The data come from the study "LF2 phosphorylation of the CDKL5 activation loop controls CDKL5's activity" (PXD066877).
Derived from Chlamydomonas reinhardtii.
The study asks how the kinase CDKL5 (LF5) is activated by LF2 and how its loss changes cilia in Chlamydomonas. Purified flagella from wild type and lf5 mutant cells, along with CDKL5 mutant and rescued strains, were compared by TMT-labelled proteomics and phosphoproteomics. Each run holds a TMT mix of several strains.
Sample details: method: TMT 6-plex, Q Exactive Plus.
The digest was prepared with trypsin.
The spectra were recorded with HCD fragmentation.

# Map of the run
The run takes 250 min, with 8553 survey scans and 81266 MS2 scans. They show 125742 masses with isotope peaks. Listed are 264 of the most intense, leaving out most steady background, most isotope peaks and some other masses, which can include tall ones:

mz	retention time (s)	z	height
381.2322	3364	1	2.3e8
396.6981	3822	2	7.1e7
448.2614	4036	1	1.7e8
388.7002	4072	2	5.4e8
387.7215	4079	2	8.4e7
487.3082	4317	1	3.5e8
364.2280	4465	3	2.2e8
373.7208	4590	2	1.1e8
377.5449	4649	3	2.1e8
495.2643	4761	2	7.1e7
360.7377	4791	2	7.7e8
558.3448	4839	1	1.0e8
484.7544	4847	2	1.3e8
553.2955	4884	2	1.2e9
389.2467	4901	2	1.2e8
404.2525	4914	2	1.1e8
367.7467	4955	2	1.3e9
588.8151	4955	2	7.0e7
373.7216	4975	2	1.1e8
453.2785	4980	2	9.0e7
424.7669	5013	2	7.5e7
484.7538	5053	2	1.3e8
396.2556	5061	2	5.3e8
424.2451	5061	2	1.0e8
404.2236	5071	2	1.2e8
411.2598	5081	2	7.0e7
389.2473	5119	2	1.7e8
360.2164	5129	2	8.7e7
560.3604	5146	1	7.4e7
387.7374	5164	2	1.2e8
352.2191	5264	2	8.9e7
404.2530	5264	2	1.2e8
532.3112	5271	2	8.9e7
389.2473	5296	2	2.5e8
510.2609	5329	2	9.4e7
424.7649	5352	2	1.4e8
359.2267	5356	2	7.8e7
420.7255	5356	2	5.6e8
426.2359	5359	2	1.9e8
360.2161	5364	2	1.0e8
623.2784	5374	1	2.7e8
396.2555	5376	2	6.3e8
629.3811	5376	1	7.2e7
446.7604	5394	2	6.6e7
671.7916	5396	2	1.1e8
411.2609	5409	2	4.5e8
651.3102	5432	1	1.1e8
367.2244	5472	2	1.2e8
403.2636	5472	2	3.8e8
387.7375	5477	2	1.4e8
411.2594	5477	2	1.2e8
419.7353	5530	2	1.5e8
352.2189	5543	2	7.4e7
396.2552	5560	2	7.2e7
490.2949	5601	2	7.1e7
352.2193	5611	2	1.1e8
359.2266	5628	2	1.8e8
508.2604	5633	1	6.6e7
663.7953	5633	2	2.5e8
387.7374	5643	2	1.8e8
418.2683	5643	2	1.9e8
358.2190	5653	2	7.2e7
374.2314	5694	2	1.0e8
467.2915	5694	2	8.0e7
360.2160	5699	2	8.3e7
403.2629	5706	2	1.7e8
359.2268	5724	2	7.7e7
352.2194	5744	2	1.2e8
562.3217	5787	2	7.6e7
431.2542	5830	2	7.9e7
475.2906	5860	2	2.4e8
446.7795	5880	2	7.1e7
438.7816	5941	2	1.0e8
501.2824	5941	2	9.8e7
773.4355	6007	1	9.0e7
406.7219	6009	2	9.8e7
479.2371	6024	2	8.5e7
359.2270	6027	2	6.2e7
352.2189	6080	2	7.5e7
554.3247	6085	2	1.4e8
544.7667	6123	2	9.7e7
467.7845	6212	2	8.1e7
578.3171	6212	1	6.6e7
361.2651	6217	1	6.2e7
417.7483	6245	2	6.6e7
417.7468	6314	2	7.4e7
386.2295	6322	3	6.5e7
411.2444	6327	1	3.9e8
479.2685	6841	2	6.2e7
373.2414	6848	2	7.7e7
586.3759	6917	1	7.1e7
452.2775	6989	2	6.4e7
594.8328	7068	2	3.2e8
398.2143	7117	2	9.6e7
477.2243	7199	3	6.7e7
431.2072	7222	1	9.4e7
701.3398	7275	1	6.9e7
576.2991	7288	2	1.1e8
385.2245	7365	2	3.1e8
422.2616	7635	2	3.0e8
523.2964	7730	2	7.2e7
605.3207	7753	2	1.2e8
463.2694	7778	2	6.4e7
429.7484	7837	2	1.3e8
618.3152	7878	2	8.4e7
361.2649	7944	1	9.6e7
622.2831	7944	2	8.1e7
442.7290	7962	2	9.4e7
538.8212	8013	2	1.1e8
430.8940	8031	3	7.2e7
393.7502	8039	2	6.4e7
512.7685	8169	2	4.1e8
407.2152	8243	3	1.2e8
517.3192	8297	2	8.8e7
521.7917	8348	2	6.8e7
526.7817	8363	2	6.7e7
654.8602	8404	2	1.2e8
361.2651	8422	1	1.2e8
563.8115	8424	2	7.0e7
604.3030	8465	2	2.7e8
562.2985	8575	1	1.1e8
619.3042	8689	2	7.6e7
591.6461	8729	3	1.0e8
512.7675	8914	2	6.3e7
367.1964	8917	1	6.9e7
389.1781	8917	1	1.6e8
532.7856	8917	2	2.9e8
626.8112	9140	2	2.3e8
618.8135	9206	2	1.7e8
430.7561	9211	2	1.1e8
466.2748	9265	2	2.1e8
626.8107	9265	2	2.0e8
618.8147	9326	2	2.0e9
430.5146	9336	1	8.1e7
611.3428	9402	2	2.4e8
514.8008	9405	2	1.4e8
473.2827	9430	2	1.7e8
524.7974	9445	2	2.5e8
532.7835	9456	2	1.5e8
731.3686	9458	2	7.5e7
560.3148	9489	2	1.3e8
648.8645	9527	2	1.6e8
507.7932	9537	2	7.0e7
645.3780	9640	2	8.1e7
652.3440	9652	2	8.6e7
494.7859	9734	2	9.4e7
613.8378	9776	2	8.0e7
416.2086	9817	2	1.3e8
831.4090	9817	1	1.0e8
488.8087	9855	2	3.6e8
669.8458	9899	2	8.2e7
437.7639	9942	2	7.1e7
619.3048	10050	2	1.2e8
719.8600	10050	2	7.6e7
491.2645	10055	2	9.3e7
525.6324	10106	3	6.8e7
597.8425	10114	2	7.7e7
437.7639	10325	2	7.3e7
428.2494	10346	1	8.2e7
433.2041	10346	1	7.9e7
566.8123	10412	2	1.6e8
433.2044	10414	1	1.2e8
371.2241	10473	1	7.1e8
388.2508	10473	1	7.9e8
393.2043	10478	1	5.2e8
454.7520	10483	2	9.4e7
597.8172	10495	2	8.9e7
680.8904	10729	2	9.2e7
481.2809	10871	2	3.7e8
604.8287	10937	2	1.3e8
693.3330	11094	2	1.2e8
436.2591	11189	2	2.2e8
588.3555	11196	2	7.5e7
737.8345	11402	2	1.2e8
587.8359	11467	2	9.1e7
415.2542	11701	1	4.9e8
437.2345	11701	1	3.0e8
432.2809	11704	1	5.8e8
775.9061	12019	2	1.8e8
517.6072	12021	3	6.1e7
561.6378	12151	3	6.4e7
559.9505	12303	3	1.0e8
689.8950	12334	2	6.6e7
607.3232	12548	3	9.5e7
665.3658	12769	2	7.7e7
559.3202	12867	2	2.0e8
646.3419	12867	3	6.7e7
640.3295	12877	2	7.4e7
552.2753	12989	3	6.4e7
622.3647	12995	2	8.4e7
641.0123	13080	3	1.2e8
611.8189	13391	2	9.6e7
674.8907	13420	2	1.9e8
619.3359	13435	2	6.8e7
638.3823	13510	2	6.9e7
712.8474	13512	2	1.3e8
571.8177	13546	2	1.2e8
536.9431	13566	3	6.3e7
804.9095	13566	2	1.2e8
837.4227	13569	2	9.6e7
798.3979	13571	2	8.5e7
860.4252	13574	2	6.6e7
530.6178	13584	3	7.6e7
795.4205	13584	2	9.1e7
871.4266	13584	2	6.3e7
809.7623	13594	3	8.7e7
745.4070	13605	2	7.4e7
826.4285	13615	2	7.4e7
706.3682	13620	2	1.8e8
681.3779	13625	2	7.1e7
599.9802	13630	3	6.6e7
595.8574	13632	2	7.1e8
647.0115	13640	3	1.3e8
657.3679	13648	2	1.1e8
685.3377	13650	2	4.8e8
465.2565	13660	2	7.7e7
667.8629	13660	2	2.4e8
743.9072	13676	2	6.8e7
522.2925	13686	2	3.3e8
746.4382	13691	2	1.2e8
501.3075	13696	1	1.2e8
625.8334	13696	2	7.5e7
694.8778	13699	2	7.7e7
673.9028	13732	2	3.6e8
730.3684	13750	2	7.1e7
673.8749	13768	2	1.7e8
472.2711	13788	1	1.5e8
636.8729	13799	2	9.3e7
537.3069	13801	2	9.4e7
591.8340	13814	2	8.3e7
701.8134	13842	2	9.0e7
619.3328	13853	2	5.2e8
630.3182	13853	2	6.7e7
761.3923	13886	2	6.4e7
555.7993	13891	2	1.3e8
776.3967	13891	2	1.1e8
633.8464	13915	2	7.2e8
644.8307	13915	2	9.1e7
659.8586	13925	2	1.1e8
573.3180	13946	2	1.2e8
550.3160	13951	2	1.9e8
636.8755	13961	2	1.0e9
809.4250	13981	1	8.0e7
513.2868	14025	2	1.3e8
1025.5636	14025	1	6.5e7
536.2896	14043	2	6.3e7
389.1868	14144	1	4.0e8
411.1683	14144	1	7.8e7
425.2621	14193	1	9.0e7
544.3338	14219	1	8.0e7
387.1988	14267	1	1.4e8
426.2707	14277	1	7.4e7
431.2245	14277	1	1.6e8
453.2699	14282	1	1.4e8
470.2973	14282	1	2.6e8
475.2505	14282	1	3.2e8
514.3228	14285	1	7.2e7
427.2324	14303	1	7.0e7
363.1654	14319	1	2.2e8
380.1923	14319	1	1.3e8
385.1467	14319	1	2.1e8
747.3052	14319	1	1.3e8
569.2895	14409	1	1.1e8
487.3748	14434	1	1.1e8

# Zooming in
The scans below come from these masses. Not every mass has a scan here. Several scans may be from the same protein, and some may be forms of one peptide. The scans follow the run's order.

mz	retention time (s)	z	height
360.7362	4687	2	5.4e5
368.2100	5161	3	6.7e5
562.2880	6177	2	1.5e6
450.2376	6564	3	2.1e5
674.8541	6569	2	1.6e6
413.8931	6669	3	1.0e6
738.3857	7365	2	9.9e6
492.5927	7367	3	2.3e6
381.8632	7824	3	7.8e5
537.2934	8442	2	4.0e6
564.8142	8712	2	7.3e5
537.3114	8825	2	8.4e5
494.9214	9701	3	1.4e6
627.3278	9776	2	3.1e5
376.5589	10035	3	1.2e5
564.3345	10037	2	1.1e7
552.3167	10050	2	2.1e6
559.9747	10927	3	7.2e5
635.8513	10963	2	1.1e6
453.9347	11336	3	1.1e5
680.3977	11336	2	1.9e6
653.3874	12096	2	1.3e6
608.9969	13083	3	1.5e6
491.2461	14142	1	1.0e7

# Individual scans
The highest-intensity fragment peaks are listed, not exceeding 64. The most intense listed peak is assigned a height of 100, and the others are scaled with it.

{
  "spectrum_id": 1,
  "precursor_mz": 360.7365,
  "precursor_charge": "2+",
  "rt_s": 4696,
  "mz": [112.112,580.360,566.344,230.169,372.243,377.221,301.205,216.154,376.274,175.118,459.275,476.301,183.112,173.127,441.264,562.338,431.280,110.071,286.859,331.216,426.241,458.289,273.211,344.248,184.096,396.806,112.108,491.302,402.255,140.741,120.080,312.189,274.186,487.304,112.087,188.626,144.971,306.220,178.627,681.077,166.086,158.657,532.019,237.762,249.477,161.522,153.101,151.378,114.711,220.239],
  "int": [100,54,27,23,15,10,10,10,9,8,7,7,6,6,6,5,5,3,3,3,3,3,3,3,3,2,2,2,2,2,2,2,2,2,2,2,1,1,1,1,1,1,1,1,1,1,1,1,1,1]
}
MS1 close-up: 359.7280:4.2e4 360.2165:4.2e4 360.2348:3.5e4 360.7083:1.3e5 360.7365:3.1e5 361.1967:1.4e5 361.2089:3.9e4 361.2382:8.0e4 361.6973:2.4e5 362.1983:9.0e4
Proposed sequence: unknown

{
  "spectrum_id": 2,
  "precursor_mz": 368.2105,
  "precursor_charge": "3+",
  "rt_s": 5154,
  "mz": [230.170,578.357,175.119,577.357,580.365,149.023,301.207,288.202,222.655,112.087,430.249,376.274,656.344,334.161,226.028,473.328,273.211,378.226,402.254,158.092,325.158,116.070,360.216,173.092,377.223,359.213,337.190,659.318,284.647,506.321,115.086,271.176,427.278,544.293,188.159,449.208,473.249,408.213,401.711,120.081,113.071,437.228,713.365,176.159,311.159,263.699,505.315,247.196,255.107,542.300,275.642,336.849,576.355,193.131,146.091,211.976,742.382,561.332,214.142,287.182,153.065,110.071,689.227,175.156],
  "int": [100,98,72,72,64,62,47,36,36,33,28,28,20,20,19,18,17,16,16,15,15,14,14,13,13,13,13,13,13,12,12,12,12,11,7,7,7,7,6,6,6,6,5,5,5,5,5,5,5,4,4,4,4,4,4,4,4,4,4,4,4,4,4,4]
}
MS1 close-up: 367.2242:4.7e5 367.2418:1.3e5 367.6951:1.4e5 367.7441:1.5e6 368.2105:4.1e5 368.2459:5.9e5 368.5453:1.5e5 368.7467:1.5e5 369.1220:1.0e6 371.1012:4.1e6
Proposed sequence: (tmt)-AENDRLR
How sure: highly likely
From: Fibronectin type-III domain-containing protein (CHLRE_08g383101v5, A0A2K3DI75)
Peak annotations: {"175.12": "y1", "288.20": "y2", "222.66": "y3^2", "337.19": "y5^2", "401.71": "y6^2", "301.21": "b1", "430.25": "b2", "544.29": "b3", "659.32": "b4", "408.21": "b5^2", "158.09": "y1-NH3", "271.18": "y2-NH3", "427.28": "y3-NH3", "214.14": "y3-NH3^2", "542.30": "y4-NH3", "656.34": "y5-NH3", "273.21": "a1", "402.25": "a2", "112.09": "R-NH3 immonium", "230.17": "whole tag"}

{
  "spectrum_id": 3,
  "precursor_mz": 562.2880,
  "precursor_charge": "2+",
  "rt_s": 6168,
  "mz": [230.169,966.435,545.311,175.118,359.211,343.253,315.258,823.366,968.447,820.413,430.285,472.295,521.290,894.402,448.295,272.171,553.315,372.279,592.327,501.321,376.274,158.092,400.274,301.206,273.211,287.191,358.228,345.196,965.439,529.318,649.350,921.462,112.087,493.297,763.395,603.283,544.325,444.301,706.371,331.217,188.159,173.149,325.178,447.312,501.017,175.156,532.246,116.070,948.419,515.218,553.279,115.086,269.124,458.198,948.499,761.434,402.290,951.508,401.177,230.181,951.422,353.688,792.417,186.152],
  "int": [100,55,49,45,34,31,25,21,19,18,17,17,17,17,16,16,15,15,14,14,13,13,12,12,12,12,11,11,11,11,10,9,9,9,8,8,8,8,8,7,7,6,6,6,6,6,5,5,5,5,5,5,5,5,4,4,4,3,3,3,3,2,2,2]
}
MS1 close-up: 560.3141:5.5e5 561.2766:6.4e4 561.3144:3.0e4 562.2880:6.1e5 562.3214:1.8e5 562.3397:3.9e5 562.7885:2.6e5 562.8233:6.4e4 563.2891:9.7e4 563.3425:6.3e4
Proposed sequence: (tmt)-AGYAGGGGER
How sure: almost certain
From: Uncharacterized protein (CHLRE_06g252850v5, A0A2K3DM22)
Peak annotations: {"175.12": "y1", "532.25": "y6", "603.28": "y7", "823.37": "y9", "301.21": "b1", "358.23": "b2", "521.29": "b3", "592.33": "b4", "649.35": "b5", "706.37": "b6", "763.40": "b7", "820.41": "b8", "158.09": "y1-NH3", "401.18": "y4-NH3", "458.20": "y5-NH3", "515.22": "y6-NH3", "273.21": "a1", "493.30": "a3", "792.42": "a8", "553.28": "prec-H2O^2", "112.09": "R-NH3 immonium", "230.17": "whole tag"}

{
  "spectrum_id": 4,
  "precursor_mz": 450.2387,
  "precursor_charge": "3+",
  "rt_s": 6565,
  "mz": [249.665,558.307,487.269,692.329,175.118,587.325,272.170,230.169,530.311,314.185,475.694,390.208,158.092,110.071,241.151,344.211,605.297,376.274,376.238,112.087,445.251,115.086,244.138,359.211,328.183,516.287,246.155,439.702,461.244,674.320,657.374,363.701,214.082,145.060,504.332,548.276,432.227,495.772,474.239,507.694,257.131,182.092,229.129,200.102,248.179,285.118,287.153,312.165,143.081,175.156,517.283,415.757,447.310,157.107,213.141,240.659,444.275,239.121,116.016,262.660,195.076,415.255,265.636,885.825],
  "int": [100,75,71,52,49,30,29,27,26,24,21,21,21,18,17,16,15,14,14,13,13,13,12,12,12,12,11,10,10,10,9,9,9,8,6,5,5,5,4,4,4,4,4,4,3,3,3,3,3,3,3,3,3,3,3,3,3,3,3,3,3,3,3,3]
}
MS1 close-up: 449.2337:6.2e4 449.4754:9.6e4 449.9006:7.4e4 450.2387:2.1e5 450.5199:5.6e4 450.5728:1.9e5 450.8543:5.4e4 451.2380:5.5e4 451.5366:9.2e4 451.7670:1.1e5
Proposed sequence: (tmt)-EQAVSGSASGAR
How sure: almost certain
From: Uncharacterized protein (CHLRE_10g440550v5, A0A2K3DAH4)
Peak annotations: {"175.12": "y1", "246.16": "y2", "390.21": "y4", "461.24": "y5", "548.28": "y6", "605.30": "y7", "692.33": "y8", "359.21": "b1", "487.27": "b2", "558.31": "b3", "657.37": "b4", "157.11": "y1-H2O", "158.09": "y1-NH3", "229.13": "y2-NH3", "265.64": "y6-H2O^2", "674.32": "y8-H2O", "530.31": "a3", "145.06": "SG internal", "200.10": "QA internal", "112.09": "R-NH3 immonium", "230.17": "whole tag"}

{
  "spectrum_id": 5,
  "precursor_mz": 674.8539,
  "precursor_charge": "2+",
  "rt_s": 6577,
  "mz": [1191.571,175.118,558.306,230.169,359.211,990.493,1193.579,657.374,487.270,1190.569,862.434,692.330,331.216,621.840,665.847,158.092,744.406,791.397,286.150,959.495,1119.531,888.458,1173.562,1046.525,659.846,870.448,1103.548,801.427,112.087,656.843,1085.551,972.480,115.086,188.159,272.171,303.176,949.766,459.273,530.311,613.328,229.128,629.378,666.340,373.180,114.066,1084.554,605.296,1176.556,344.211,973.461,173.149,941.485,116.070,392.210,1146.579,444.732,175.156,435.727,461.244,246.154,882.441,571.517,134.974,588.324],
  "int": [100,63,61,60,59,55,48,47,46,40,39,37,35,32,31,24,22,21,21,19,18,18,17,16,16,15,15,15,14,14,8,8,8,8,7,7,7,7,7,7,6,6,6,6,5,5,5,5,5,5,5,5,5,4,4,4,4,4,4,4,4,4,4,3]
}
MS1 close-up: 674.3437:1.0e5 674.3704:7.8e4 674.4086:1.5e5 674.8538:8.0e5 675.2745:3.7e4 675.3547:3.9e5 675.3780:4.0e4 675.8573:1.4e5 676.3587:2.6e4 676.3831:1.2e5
Same neutral mass as scan 4, in a different charge state and at about the same time. Recurring here: that scan's b2, b3, b4, y1, y2, y5, y7 and y8.
Proposed sequence: (tmt)-EQAVSGSASGAR
How sure: almost certain
From: Uncharacterized protein (CHLRE_10g440550v5, A0A2K3DAH4)
Peak annotations: {"175.12": "y1", "246.15": "y2", "303.18": "y3", "461.24": "y5", "605.30": "y7", "692.33": "y8", "791.40": "y9", "862.43": "y10", "990.49": "y11", "359.21": "b1", "487.27": "b2", "558.31": "b3", "657.37": "b4", "744.41": "b5", "801.43": "b6", "888.46": "b7", "959.50": "b8", "1046.53": "b9", "1103.55": "b10", "158.09": "y1-NH3", "229.13": "y2-NH3", "286.15": "y3-NH3", "373.18": "y4-NH3", "972.48": "y11-H2O", "973.46": "y11-NH3", "870.45": "b7-H2O", "941.49": "b8-H2O", "331.22": "a1", "459.27": "a2", "530.31": "a3", "629.38": "a4", "665.85": "prec-H2O^2", "666.34": "prec-NH3^2", "112.09": "R-NH3 immonium", "230.17": "whole tag"}

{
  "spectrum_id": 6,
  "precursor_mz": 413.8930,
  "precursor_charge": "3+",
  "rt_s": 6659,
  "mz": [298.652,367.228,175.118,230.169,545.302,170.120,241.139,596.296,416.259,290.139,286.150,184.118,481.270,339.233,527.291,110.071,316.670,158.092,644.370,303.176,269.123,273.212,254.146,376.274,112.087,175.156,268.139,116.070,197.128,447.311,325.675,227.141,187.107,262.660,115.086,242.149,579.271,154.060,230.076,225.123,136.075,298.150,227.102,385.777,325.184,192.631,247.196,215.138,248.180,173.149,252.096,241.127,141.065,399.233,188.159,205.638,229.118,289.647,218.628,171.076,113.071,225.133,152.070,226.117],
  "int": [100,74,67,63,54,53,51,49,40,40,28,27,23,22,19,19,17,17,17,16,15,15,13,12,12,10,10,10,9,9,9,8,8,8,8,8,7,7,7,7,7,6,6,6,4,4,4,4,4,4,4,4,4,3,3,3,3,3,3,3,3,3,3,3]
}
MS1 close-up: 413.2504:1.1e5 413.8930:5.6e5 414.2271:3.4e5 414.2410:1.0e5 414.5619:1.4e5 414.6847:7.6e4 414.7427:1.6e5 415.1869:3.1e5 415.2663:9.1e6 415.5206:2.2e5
Proposed sequence: (tmt)-HNDVELQR
How sure: almost certain
From: Uncharacterized protein (CHLRE_10g440550v5, A0A2K3DAH4)
Peak annotations: {"175.12": "y1", "303.18": "y2", "416.26": "y3", "545.30": "y4", "644.37": "y5", "367.23": "b1", "184.12": "b1^2", "481.27": "b2", "241.14": "b2^2", "596.30": "b3", "298.65": "b3^2", "158.09": "y1-NH3", "286.15": "y2-NH3", "399.23": "y3-NH3", "527.29": "y4-H2O", "579.27": "b3-NH3", "289.65": "b3-H2O^2", "290.14": "b3-NH3^2", "339.23": "a1", "229.12": "VE internal", "230.08": "ND internal", "242.15": "LQ internal", "110.07": "H immonium", "112.09": "R-NH3 immonium", "230.17": "whole tag"}

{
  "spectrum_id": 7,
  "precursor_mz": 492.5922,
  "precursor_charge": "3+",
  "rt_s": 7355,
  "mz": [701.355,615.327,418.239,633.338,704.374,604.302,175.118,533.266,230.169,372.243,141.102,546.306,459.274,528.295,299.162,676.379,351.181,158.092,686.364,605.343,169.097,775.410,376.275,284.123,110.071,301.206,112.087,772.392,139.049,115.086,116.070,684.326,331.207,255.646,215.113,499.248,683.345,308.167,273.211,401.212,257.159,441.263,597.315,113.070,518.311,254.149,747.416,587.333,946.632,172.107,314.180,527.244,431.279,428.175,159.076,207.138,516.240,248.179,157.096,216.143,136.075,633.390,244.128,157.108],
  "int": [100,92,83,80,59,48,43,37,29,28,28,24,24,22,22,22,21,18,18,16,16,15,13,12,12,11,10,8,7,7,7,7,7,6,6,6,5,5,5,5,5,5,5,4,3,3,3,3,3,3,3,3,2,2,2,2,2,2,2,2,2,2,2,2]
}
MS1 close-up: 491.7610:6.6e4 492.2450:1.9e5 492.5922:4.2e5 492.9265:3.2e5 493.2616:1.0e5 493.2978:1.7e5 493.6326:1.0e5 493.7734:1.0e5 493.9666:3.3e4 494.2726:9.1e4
Proposed sequence: (tmt)-AASSSAAPADSGVR
How sure: almost certain
From: Protein kinase domain-containing protein (CHLRE_12g538300v5, A0A2K3D5B0)
Peak annotations: {"175.12": "y1", "331.21": "y3", "418.24": "y4", "533.27": "y5", "604.30": "y6", "701.36": "y7", "351.18": "y7^2", "772.39": "y8", "301.21": "b1", "372.24": "b2", "459.27": "b3", "546.31": "b4", "633.34": "b5", "704.37": "b6", "775.41": "b7", "157.11": "y1-H2O", "158.09": "y1-NH3", "257.16": "y2-NH3", "314.18": "y3-NH3", "401.21": "y4-NH3", "516.24": "y5-NH3", "683.35": "y7-H2O", "684.33": "y7-NH3", "441.26": "b3-H2O", "528.30": "b4-H2O", "615.33": "b5-H2O", "686.36": "b6-H2O", "273.21": "a1", "431.28": "a3", "518.31": "a4", "605.34": "a5", "676.38": "a6", "747.42": "a7", "141.10": "AP-CO internal", "157.10": "GV internal", "159.08": "AS internal", "169.10": "AP internal", "244.13": "SGV internal", "284.12": "PAD internal", "428.18": "PADSG internal", "527.24": "PADSGV internal", "112.09": "R-NH3 immonium", "230.17": "whole tag"}

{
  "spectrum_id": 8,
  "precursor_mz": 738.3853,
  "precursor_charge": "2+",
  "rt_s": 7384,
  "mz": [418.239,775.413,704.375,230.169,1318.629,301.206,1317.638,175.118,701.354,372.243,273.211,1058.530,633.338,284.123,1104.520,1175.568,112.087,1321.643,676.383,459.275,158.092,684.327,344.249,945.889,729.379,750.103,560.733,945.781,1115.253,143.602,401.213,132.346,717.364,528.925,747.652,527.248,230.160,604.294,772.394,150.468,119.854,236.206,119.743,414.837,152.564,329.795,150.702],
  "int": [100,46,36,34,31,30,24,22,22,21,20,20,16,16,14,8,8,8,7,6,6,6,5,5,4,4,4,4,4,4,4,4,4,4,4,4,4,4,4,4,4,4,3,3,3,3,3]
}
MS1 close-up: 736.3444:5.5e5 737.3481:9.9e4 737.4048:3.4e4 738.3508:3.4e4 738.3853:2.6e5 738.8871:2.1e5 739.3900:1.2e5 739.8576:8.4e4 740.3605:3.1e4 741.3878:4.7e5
The same neutral mass as scan 7, in a different charge state and at about the same time. Shared peaks include scan 7's b3, b5, b6, b7, y1, y4, y7 and y8.
Proposed sequence: (tmt)-AASSSAAPADSGVR
How sure: almost certain
From: Protein kinase domain-containing protein (CHLRE_12g538300v5, A0A2K3D5B0)
Peak annotations: {"175.12": "y1", "418.24": "y4", "701.35": "y7", "772.39": "y8", "1104.52": "y12", "1175.57": "y13", "301.21": "b1", "372.24": "b2", "459.28": "b3", "633.34": "b5", "704.38": "b6", "775.41": "b7", "1058.53": "b10", "158.09": "y1-NH3", "401.21": "y4-NH3", "684.33": "y7-NH3", "273.21": "a1", "344.25": "a2", "676.38": "a6", "729.38": "prec-H2O^2", "284.12": "PAD internal", "112.09": "R-NH3 immonium", "230.17": "whole tag"}

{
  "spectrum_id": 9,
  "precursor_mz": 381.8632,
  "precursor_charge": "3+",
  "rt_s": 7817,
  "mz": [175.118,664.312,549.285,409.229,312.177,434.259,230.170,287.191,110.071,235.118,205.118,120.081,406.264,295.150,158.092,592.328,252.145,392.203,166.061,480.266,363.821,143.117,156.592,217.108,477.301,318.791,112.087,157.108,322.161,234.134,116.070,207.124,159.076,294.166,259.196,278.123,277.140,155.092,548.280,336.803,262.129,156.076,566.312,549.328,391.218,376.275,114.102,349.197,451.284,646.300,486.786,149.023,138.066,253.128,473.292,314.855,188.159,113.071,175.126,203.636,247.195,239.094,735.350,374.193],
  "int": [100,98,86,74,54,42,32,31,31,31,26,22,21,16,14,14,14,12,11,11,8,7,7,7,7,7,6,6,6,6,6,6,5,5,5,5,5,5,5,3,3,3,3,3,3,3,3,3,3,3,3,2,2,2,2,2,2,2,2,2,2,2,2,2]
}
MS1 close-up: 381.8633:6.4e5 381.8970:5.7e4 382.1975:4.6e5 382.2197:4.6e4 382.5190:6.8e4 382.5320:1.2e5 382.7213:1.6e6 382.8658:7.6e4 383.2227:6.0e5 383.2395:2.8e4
Proposed sequence: (tmt)-GFDDAPHR
How sure: almost certain
From: Uncharacterized protein (CHLRE_06g252850v5, A0A2K3DM22)
Peak annotations: {"175.12": "y1", "312.18": "y2", "156.59": "y2^2", "409.23": "y3", "205.12": "y3^2", "480.27": "y4", "287.19": "b1", "434.26": "b2", "549.29": "b3", "664.31": "b4", "735.35": "b5", "157.11": "y1-H2O", "158.09": "y1-NH3", "294.17": "y2-H2O", "295.15": "y2-NH3", "391.22": "y3-H2O", "392.20": "y3-NH3", "646.30": "b4-H2O", "259.20": "a1", "406.26": "a2", "207.12": "PH-CO internal", "235.12": "PH internal", "110.07": "H immonium", "112.09": "R-NH3 immonium", "120.08": "F immonium", "230.17": "whole tag"}

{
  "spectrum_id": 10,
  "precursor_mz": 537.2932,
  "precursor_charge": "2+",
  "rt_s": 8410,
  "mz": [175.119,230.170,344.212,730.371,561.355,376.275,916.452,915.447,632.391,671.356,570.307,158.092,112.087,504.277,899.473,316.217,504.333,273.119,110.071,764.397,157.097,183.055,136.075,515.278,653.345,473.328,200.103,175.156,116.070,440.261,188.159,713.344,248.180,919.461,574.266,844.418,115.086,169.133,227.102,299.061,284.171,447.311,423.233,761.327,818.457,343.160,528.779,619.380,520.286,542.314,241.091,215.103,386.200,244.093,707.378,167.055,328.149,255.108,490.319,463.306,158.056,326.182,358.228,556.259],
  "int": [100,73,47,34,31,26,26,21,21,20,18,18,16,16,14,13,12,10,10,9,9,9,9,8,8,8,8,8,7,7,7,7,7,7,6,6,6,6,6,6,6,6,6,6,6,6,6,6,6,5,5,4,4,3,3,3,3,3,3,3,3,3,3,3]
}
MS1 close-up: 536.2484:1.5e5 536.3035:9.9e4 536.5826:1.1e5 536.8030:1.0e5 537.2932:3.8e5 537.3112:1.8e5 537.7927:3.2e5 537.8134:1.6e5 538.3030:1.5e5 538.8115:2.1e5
Proposed sequence: (tmt)-NPETLDR
How sure: highly likely
From: Protein kinase domain-containing protein (CHLRE_12g538300v5, A0A2K3D5B0)
Peak annotations: {"175.12": "y1", "504.28": "y4", "730.37": "y6", "344.21": "b1", "570.31": "b3", "671.36": "b4", "899.47": "b6", "158.09": "y1-NH3", "273.12": "y2-NH3", "386.20": "y3-NH3", "713.34": "y6-NH3", "653.35": "b4-H2O", "316.22": "a1", "542.31": "a3", "528.78": "prec-NH3^2", "227.10": "PE internal", "328.15": "PET internal", "556.26": "PETLD internal", "112.09": "R-NH3 immonium", "230.17": "whole tag"}

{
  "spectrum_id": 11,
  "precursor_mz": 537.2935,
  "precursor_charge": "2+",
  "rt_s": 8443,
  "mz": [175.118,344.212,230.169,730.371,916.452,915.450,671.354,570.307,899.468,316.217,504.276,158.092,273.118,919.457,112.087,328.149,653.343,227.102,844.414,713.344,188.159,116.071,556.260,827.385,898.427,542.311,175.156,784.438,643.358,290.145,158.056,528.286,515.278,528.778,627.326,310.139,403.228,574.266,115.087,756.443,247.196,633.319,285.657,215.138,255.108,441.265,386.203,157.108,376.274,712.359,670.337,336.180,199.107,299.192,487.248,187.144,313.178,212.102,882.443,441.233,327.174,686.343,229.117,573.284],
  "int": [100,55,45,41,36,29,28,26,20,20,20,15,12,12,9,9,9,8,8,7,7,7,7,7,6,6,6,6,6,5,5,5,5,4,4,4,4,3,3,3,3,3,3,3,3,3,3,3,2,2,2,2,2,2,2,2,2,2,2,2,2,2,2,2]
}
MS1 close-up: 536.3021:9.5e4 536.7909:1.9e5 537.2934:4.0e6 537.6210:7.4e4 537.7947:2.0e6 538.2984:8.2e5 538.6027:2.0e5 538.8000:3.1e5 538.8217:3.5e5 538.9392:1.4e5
The same precursor as scan 10. The peaks in common include that scan's b1, b3, b4, b6, y1, y4 and y6.
Proposed sequence: (tmt)-NPETLDR
How sure: almost certain
From: Protein kinase domain-containing protein (CHLRE_12g538300v5, A0A2K3D5B0)
Peak annotations: {"175.12": "y1", "290.15": "y2", "403.23": "y3", "504.28": "y4", "633.32": "y5", "730.37": "y6", "344.21": "b1", "441.27": "b2", "570.31": "b3", "671.35": "b4", "784.44": "b5", "899.47": "b6", "157.11": "y1-H2O", "158.09": "y1-NH3", "273.12": "y2-NH3", "386.20": "y3-NH3", "487.25": "y4-NH3", "712.36": "y6-H2O", "713.34": "y6-NH3", "653.34": "b4-H2O", "882.44": "b6-NH3", "316.22": "a1", "542.31": "a3", "643.36": "a4", "756.44": "a5", "528.29": "prec-H2O^2", "528.78": "prec-NH3^2", "187.14": "TL-CO internal", "199.11": "PE-CO internal", "215.14": "TL internal", "227.10": "PE internal", "229.12": "LD internal", "310.14": "PET-H2O internal", "328.15": "PET internal", "441.23": "PETL internal", "556.26": "PETLD internal", "112.09": "R-NH3 immonium", "230.17": "whole tag"}

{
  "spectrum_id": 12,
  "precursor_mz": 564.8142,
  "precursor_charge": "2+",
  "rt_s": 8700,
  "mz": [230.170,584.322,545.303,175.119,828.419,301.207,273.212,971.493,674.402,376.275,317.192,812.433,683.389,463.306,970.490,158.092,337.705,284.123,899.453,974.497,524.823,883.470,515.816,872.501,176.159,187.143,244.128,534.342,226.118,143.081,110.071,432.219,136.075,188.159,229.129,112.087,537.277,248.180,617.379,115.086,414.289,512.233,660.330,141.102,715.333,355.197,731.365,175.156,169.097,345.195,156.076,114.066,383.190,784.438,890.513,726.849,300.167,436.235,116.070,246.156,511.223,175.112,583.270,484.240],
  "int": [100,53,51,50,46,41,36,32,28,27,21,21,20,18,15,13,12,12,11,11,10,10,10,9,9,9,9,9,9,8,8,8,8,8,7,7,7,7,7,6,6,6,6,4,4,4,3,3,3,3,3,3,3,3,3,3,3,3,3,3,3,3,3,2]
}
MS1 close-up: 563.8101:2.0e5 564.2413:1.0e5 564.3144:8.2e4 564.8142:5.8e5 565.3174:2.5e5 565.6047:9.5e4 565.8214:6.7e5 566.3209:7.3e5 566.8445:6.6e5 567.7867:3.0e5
Proposed sequence: (tmt)-APADVEAAR
How sure: almost certain
From: NLE domain-containing protein (CHLRE_01g000600v5, A0A2K3E4M5)
Peak annotations: {"175.12": "y1", "246.16": "y2", "317.19": "y3", "545.30": "y5", "660.33": "y6", "731.37": "y7", "828.42": "y8", "301.21": "b1", "584.32": "b4", "683.39": "b5", "812.43": "b6", "883.47": "b7", "158.09": "y1-NH3", "229.13": "y2-NH3", "300.17": "y3-NH3", "273.21": "a1", "784.44": "a6", "115.09": "AA-CO internal", "141.10": "PA-CO internal", "143.08": "AA internal", "169.10": "PA internal", "284.12": "PAD internal", "383.19": "PADV internal", "512.23": "PADVE internal", "583.27": "PADVEA internal", "112.09": "R-NH3 immonium", "230.17": "whole tag"}

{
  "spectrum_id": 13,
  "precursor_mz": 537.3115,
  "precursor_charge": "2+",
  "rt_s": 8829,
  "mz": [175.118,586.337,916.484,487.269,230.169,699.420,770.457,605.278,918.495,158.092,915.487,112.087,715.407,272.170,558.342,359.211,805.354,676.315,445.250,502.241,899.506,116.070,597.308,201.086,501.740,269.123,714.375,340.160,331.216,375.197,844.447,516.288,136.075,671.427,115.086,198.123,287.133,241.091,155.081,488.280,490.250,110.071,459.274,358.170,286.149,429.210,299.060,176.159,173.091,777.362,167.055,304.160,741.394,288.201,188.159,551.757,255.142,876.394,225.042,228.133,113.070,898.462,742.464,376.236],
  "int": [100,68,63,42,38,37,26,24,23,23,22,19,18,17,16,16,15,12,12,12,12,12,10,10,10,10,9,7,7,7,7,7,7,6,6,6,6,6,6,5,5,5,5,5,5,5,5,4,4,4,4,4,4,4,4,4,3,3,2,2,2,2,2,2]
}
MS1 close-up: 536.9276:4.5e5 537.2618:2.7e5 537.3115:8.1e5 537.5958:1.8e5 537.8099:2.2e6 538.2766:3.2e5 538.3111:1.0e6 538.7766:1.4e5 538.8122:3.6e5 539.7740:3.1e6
Proposed sequence: (tmt)-EQVIAER
How sure: almost certain
From: Uncharacterized protein (CHLRE_06g252850v5, A0A2K3DM22)
Peak annotations: {"175.12": "y1", "304.16": "y2", "375.20": "y3", "488.28": "y4", "715.41": "y6", "359.21": "b1", "487.27": "b2", "586.34": "b3", "699.42": "b4", "770.46": "b5", "899.51": "b6", "158.09": "y1-NH3", "286.15": "y2-H2O", "287.13": "y2-NH3", "358.17": "y3-NH3", "331.22": "a1", "459.27": "a2", "558.34": "a3", "671.43": "a4", "742.46": "a5", "173.09": "AE-CO internal", "201.09": "AE internal", "228.13": "QV internal", "112.09": "R-NH3 immonium", "230.17": "whole tag"}

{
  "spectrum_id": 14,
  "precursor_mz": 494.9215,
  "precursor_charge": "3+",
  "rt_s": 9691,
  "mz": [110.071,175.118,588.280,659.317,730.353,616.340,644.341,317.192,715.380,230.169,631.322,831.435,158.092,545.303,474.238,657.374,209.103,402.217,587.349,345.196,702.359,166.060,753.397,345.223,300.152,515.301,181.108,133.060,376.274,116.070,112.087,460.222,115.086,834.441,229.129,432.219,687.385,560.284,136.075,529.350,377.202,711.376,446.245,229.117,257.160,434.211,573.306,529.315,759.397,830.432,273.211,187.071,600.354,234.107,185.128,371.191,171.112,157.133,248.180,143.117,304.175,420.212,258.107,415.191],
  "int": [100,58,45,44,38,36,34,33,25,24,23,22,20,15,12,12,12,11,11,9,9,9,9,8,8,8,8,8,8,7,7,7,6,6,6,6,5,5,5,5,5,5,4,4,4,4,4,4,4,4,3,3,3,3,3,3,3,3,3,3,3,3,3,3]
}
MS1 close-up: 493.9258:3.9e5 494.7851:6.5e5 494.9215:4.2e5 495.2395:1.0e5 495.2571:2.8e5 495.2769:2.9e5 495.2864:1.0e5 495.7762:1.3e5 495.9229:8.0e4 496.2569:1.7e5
Proposed sequence: (tmt)-DENAAHALDAAR
How sure: almost certain
From: Uncharacterized protein (CHLRE_06g252850v5, A0A2K3DM22)
Peak annotations: {"175.12": "y1", "317.19": "y3", "432.22": "y4", "545.30": "y5", "616.34": "y6", "753.40": "y7", "377.20": "y7^2", "345.20": "b1", "474.24": "b2", "588.28": "b3", "659.32": "b4", "730.35": "b5", "434.21": "b6^2", "158.09": "y1-NH3", "229.13": "y2-NH3", "415.19": "y4-NH3", "446.25": "a2", "560.28": "a3", "631.32": "a4", "702.36": "a5", "157.13": "AL-CO internal", "181.11": "AH-CO internal", "185.13": "AL internal", "187.07": "DA internal", "209.10": "AH internal", "229.12": "LD internal", "258.11": "DAA internal", "300.15": "ALD internal", "371.19": "ALDA internal", "110.07": "H immonium", "112.09": "R-NH3 immonium", "230.17": "whole tag"}
Looks chimeric with: (tmt)-DDIAAVR/2 at m/z 494.79, with y3 345.22, b2 460.22, b3 573.31, b4 644.34, b5 715.38

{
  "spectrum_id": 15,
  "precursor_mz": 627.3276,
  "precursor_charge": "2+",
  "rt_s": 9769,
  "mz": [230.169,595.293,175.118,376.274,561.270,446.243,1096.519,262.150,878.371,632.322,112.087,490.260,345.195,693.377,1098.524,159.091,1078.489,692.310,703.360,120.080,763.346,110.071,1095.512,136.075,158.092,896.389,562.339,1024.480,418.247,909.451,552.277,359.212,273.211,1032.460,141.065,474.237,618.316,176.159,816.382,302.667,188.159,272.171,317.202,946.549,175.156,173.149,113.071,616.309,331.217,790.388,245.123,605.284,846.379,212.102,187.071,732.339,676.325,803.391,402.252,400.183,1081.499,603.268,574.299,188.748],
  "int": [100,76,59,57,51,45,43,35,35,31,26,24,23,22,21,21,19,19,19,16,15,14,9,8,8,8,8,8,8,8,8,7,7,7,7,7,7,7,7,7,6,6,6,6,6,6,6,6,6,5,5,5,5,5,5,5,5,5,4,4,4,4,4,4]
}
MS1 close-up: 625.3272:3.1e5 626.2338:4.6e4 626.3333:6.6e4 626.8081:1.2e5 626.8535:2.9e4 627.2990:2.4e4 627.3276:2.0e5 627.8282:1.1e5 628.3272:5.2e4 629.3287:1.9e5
Proposed sequence: (tmt)-DTDMADK(tmt)
How sure: almost certain
From: Uncharacterized protein (CHLRE_10g440550v5, A0A2K3DAH4)
Peak annotations: {"376.27": "y1", "562.34": "y3", "693.38": "y4", "909.45": "y6", "345.20": "b1", "446.24": "b2", "561.27": "b3", "692.31": "b4", "763.35": "b5", "878.37": "b6", "790.39": "y5-H2O", "317.20": "a1", "418.25": "a2", "618.32": "prec-H2O^2", "230.17": "whole tag"}

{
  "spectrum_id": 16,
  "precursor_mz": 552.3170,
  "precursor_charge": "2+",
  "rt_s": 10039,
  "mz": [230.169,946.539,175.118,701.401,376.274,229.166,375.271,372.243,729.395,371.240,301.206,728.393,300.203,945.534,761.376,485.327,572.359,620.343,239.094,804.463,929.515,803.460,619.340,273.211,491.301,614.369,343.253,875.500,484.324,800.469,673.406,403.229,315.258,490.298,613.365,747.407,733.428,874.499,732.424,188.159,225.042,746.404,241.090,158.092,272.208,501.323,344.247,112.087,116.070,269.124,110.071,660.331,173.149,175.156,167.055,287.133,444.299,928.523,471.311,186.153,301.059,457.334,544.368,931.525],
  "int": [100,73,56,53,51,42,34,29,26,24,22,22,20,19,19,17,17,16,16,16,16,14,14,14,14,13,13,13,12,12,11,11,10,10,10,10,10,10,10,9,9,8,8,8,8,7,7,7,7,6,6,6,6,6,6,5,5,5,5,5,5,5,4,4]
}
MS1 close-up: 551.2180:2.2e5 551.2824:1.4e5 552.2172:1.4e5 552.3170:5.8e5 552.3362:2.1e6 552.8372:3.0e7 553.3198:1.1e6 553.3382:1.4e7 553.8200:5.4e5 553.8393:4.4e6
Proposed sequence: (tmt)-LTGAEVER
How sure: almost certain
From: Uncharacterized protein (CHLRE_10g440550v5, A0A2K3DAH4)
Peak annotations: {"175.12": "y1", "403.23": "y3", "660.33": "y6", "761.38": "y7", "343.25": "b1", "444.30": "b2", "501.32": "b3", "572.36": "b4", "701.40": "b5", "800.47": "b6", "929.52": "b7", "158.09": "y1-NH3", "287.13": "y2-NH3", "315.26": "a1", "544.37": "a4", "673.41": "a5", "112.09": "R-NH3 immonium", "230.17": "whole tag"}

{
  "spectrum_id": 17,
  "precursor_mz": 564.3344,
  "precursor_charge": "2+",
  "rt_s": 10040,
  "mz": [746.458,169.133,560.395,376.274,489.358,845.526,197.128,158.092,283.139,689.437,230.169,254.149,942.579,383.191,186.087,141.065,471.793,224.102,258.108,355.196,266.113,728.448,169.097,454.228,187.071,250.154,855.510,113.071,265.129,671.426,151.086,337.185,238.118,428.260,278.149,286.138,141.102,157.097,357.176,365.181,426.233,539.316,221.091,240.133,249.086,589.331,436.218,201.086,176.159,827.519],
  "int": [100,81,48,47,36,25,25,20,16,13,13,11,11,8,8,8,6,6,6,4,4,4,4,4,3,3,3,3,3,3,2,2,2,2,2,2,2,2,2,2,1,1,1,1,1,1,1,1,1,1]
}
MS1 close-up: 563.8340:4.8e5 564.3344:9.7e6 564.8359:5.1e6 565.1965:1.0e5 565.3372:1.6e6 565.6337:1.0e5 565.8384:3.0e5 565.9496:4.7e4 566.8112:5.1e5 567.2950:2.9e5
Proposed sequence: NAPVGEALK(tmt)
How sure: almost certain
From: CBS domain-containing protein (CHLRE_12g528000v5, A8J5B8)
Peak annotations: {"376.27": "y1", "489.36": "y2", "560.40": "y3", "689.44": "y4", "746.46": "y5", "845.53": "y6", "942.58": "y7", "471.79": "y7^2", "186.09": "b2", "283.14": "b3", "671.43": "y4-H2O", "728.45": "y5-H2O", "827.52": "y6-H2O", "265.13": "b3-H2O", "266.11": "b3-NH3", "365.18": "b4-NH3", "158.09": "a2", "141.10": "AP-CO internal", "157.10": "VG internal", "169.10": "AP internal", "169.13": "PV-CO internal", "187.07": "GE internal", "197.13": "PV internal", "201.09": "EA internal", "254.15": "PVG internal", "258.11": "GEA internal", "286.14": "VGE internal", "357.18": "VGEA internal", "383.19": "PVGE internal", "454.23": "PVGEA internal", "230.17": "whole tag"}

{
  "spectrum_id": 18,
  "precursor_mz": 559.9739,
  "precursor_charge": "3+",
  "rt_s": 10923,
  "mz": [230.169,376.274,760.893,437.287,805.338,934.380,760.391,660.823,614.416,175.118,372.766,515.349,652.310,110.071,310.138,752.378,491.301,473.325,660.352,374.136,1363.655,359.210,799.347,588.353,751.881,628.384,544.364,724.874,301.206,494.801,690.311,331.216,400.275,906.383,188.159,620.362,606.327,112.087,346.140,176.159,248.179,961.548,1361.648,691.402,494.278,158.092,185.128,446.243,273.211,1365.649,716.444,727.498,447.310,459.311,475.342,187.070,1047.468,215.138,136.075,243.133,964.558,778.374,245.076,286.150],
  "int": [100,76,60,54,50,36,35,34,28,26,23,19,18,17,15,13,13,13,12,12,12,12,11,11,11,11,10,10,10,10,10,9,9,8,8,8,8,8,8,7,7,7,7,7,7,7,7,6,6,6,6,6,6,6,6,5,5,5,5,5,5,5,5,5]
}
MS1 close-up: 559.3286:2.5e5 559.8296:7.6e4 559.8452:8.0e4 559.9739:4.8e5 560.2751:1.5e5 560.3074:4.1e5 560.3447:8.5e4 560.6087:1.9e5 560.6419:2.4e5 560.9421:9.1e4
Proposed sequence: (tmt)-ESDEDEIVRK(tmt)
How sure: almost certain
From: Protein kinase domain-containing protein (CHLRE_12g538300v5, A0A2K3D5B0)
Peak annotations: {"376.27": "y1", "372.77": "y4^2", "437.29": "y5^2", "494.80": "y6^2", "660.35": "y9^2", "359.21": "b1", "446.24": "b2", "690.31": "b4", "805.34": "b5", "934.38": "b6", "1047.47": "b7", "515.35": "y2-NH3", "614.42": "y3-NH3", "727.50": "y4-NH3", "331.22": "a1", "906.38": "a6", "112.09": "R-NH3 immonium", "230.17": "whole tag"}

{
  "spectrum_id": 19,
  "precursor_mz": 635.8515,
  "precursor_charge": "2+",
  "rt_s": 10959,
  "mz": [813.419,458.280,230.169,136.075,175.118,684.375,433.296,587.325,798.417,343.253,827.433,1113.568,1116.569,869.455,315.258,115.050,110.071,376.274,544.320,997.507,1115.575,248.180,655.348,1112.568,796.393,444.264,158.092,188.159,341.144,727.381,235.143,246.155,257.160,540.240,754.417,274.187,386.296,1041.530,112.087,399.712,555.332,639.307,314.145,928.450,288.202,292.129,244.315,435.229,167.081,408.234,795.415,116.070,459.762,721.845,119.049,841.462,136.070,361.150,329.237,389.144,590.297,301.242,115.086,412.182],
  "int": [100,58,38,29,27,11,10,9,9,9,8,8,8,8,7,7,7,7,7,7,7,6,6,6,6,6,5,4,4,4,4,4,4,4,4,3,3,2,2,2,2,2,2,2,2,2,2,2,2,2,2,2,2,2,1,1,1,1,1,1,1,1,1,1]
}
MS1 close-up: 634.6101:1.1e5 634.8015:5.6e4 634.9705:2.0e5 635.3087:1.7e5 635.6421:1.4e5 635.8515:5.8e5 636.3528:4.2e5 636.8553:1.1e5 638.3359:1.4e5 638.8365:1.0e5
Proposed sequence: (tmt)-LDPENAQVR
How sure: almost certain
From: RING-type domain-containing protein (CHLRE_16g649150v5, A0A2K3CSP6)
Peak annotations: {"175.12": "y1", "274.19": "y2", "587.33": "y5", "813.42": "y7", "928.45": "y8", "343.25": "b1", "458.28": "b2", "555.33": "b3", "684.38": "b4", "798.42": "b5", "869.46": "b6", "997.51": "b7", "158.09": "y1-NH3", "257.16": "y2-NH3", "795.42": "y7-H2O", "796.39": "y7-NH3", "315.26": "a1", "841.46": "a6", "314.15": "NAQ internal", "341.14": "PEN internal", "412.18": "PENA internal", "540.24": "PENAQ internal", "639.31": "PENAQV internal", "112.09": "R-NH3 immonium", "230.17": "whole tag"}

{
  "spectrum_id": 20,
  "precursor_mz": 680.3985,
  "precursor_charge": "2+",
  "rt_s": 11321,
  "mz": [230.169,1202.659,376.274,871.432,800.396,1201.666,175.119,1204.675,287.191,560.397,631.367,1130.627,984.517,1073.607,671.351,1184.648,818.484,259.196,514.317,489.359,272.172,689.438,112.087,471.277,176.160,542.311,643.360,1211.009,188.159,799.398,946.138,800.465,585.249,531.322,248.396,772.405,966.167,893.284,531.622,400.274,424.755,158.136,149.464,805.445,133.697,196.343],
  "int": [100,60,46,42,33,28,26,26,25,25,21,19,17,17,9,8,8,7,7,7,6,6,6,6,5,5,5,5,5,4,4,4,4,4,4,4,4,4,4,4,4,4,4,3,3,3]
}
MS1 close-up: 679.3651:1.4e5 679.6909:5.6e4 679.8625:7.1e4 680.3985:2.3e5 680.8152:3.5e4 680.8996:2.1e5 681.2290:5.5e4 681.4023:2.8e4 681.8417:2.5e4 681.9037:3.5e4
Proposed sequence: (tmt)-GPSAEEAIK(tmt)
How sure: almost certain
From: CBS domain-containing protein (CHLRE_12g528000v5, A8J5B8)
Peak annotations: {"376.27": "y1", "489.36": "y2", "560.40": "y3", "689.44": "y4", "818.48": "y5", "1073.61": "y8", "287.19": "b1", "471.28": "b3", "542.31": "b4", "671.35": "b5", "800.40": "b6", "871.43": "b7", "984.52": "b8", "800.47": "y5-H2O", "259.20": "a1", "514.32": "a4", "643.36": "a5", "772.41": "a6", "585.25": "PSAEEA internal", "230.17": "whole tag"}

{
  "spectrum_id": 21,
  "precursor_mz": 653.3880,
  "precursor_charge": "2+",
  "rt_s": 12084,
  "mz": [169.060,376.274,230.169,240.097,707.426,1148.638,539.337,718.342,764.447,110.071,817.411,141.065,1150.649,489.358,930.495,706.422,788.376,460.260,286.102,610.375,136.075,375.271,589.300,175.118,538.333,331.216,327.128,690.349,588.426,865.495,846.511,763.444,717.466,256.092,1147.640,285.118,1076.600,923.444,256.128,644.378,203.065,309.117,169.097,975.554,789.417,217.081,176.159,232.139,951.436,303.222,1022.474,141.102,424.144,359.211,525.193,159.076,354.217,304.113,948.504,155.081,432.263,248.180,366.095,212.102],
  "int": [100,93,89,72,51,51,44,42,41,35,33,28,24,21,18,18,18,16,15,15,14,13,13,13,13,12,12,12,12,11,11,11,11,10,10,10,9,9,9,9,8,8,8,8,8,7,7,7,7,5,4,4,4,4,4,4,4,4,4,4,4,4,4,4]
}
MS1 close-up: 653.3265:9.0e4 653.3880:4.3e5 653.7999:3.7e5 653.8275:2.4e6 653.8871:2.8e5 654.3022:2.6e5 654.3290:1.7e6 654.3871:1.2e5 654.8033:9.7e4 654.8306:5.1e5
Proposed sequence: (tmt)-TEEEVLK(tmt)
How sure: almost certain
From: Uncharacterized protein (CHLRE_06g252850v5, A0A2K3DM22)
Peak annotations: {"376.27": "y1", "489.36": "y2", "588.43": "y3", "717.47": "y4", "846.51": "y5", "975.55": "y6", "331.22": "b1", "460.26": "b2", "589.30": "b3", "718.34": "b4", "817.41": "b5", "930.50": "b6", "303.22": "a1", "432.26": "a2", "690.35": "a4", "789.42": "a5", "644.38": "prec-H2O^2", "230.17": "whole tag"}

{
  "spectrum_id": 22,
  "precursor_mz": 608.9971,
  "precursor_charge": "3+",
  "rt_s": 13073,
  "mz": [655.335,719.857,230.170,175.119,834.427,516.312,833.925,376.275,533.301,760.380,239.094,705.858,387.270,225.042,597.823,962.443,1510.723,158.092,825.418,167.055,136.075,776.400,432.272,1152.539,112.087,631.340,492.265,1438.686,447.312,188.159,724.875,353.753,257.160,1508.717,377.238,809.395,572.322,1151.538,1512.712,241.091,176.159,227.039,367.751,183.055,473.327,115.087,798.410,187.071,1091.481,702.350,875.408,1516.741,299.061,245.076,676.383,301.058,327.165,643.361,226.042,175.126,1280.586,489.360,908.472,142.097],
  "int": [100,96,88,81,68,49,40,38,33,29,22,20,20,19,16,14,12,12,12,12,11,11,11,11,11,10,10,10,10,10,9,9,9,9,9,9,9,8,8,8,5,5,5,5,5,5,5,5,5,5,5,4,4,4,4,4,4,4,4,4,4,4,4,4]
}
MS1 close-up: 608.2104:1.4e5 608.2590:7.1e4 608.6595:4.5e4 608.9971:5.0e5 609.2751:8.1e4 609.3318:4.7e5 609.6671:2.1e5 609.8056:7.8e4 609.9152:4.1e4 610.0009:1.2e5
Proposed sequence: (tmt)-FK(tmt)ESDEDEIVR
How sure: almost certain
From: Protein kinase domain-containing protein (CHLRE_12g538300v5, A0A2K3D5B0)
Peak annotations: {"175.12": "y1", "387.27": "y3", "516.31": "y4", "631.34": "y5", "760.38": "y6", "875.41": "y7", "962.44": "y8", "1091.48": "y9", "724.88": "y10^2", "377.24": "b1", "367.75": "b2^2", "432.27": "b3^2", "533.30": "b5^2", "597.82": "b6^2", "655.34": "b7^2", "719.86": "b8^2", "776.40": "b9^2", "158.09": "y1-NH3", "257.16": "y2-NH3", "245.08": "DE internal", "112.09": "R-NH3 immonium", "230.17": "whole tag"}

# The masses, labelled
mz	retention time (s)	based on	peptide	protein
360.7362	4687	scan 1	unknown	-
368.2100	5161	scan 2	(tmt)-AENDRLR	Fibronectin type-III domain-containing protein (A0A2K3DI75)
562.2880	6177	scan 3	(tmt)-AGYAGGGGER	Uncharacterized protein (A0A2K3DM22)
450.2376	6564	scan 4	(tmt)-EQAVSGSASGAR	Uncharacterized protein (A0A2K3DAH4)
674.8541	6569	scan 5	(tmt)-EQAVSGSASGAR	Uncharacterized protein (A0A2K3DAH4)
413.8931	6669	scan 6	(tmt)-HNDVELQR	Uncharacterized protein (A0A2K3DAH4)
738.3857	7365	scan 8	(tmt)-AASSSAAPADSGVR	Protein kinase domain-containing protein (A0A2K3D5B0)
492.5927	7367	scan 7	(tmt)-AASSSAAPADSGVR	Protein kinase domain-containing protein (A0A2K3D5B0)
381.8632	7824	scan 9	(tmt)-GFDDAPHR	Uncharacterized protein (A0A2K3DM22)
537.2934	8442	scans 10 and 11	(tmt)-NPETLDR	Protein kinase domain-containing protein (A0A2K3D5B0)
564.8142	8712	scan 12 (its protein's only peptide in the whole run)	(tmt)-APADVEAAR	NLE domain-containing protein (A0A2K3E4M5) (rests on one peptide)
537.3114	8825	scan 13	(tmt)-EQVIAER	Uncharacterized protein (A0A2K3DM22)
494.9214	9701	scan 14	(tmt)-DENAAHALDAAR	Uncharacterized protein (A0A2K3DM22)
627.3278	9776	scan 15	(tmt)-DTDMADK(tmt)	Uncharacterized protein (A0A2K3DAH4)
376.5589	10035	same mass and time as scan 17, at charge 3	NAPVGEALK(tmt)	CBS domain-containing protein (A8J5B8)
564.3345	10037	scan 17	NAPVGEALK(tmt)	CBS domain-containing protein (A8J5B8)
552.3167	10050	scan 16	(tmt)-LTGAEVER	Uncharacterized protein (A0A2K3DAH4)
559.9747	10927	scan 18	(tmt)-ESDEDEIVRK(tmt)	Protein kinase domain-containing protein (A0A2K3D5B0)
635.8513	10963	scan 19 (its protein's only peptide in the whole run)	(tmt)-LDPENAQVR	RING-type domain-containing protein (A0A2K3CSP6) (rests on one peptide)
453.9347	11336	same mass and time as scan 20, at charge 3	(tmt)-GPSAEEAIK(tmt)	CBS domain-containing protein (A8J5B8)
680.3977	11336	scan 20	(tmt)-GPSAEEAIK(tmt)	CBS domain-containing protein (A8J5B8)
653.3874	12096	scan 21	(tmt)-TEEEVLK(tmt)	Uncharacterized protein (A0A2K3DM22)
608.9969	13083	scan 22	(tmt)-FK(tmt)ESDEDEIVR	Protein kinase domain-containing protein (A0A2K3D5B0)
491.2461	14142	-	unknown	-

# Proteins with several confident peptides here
- Scans 3, 9, 13, 14 and 21: 5 peptides of Uncharacterized protein (CHLRE_06g252850v5, A0A2K3DM22). These scans cover residues 13-24, 40-46, 50-56, 169-178 and 343-350 of its 417 residues.
- Scans 4, 5, 6, 15 and 16: 4 peptides of Uncharacterized protein (CHLRE_10g440550v5, A0A2K3DAH4). These scans cover residues 2087-2094, 2126-2132, 2207-2218 and 3834-3841 of its 3892 residues.
- Scans 7, 8, 10, 11, 18 and 22: 4 peptides of Protein kinase domain-containing protein (CHLRE_12g538300v5, A0A2K3D5B0). These scans cover residues 53-64, 268-274 and 325-338 of its 640 residues.
- Scans 17 and 20: 2 peptides of CBS domain-containing protein (CHLRE_12g528000v5, A8J5B8). These scans cover residues 37-45 and 293-301 of its 409 residues.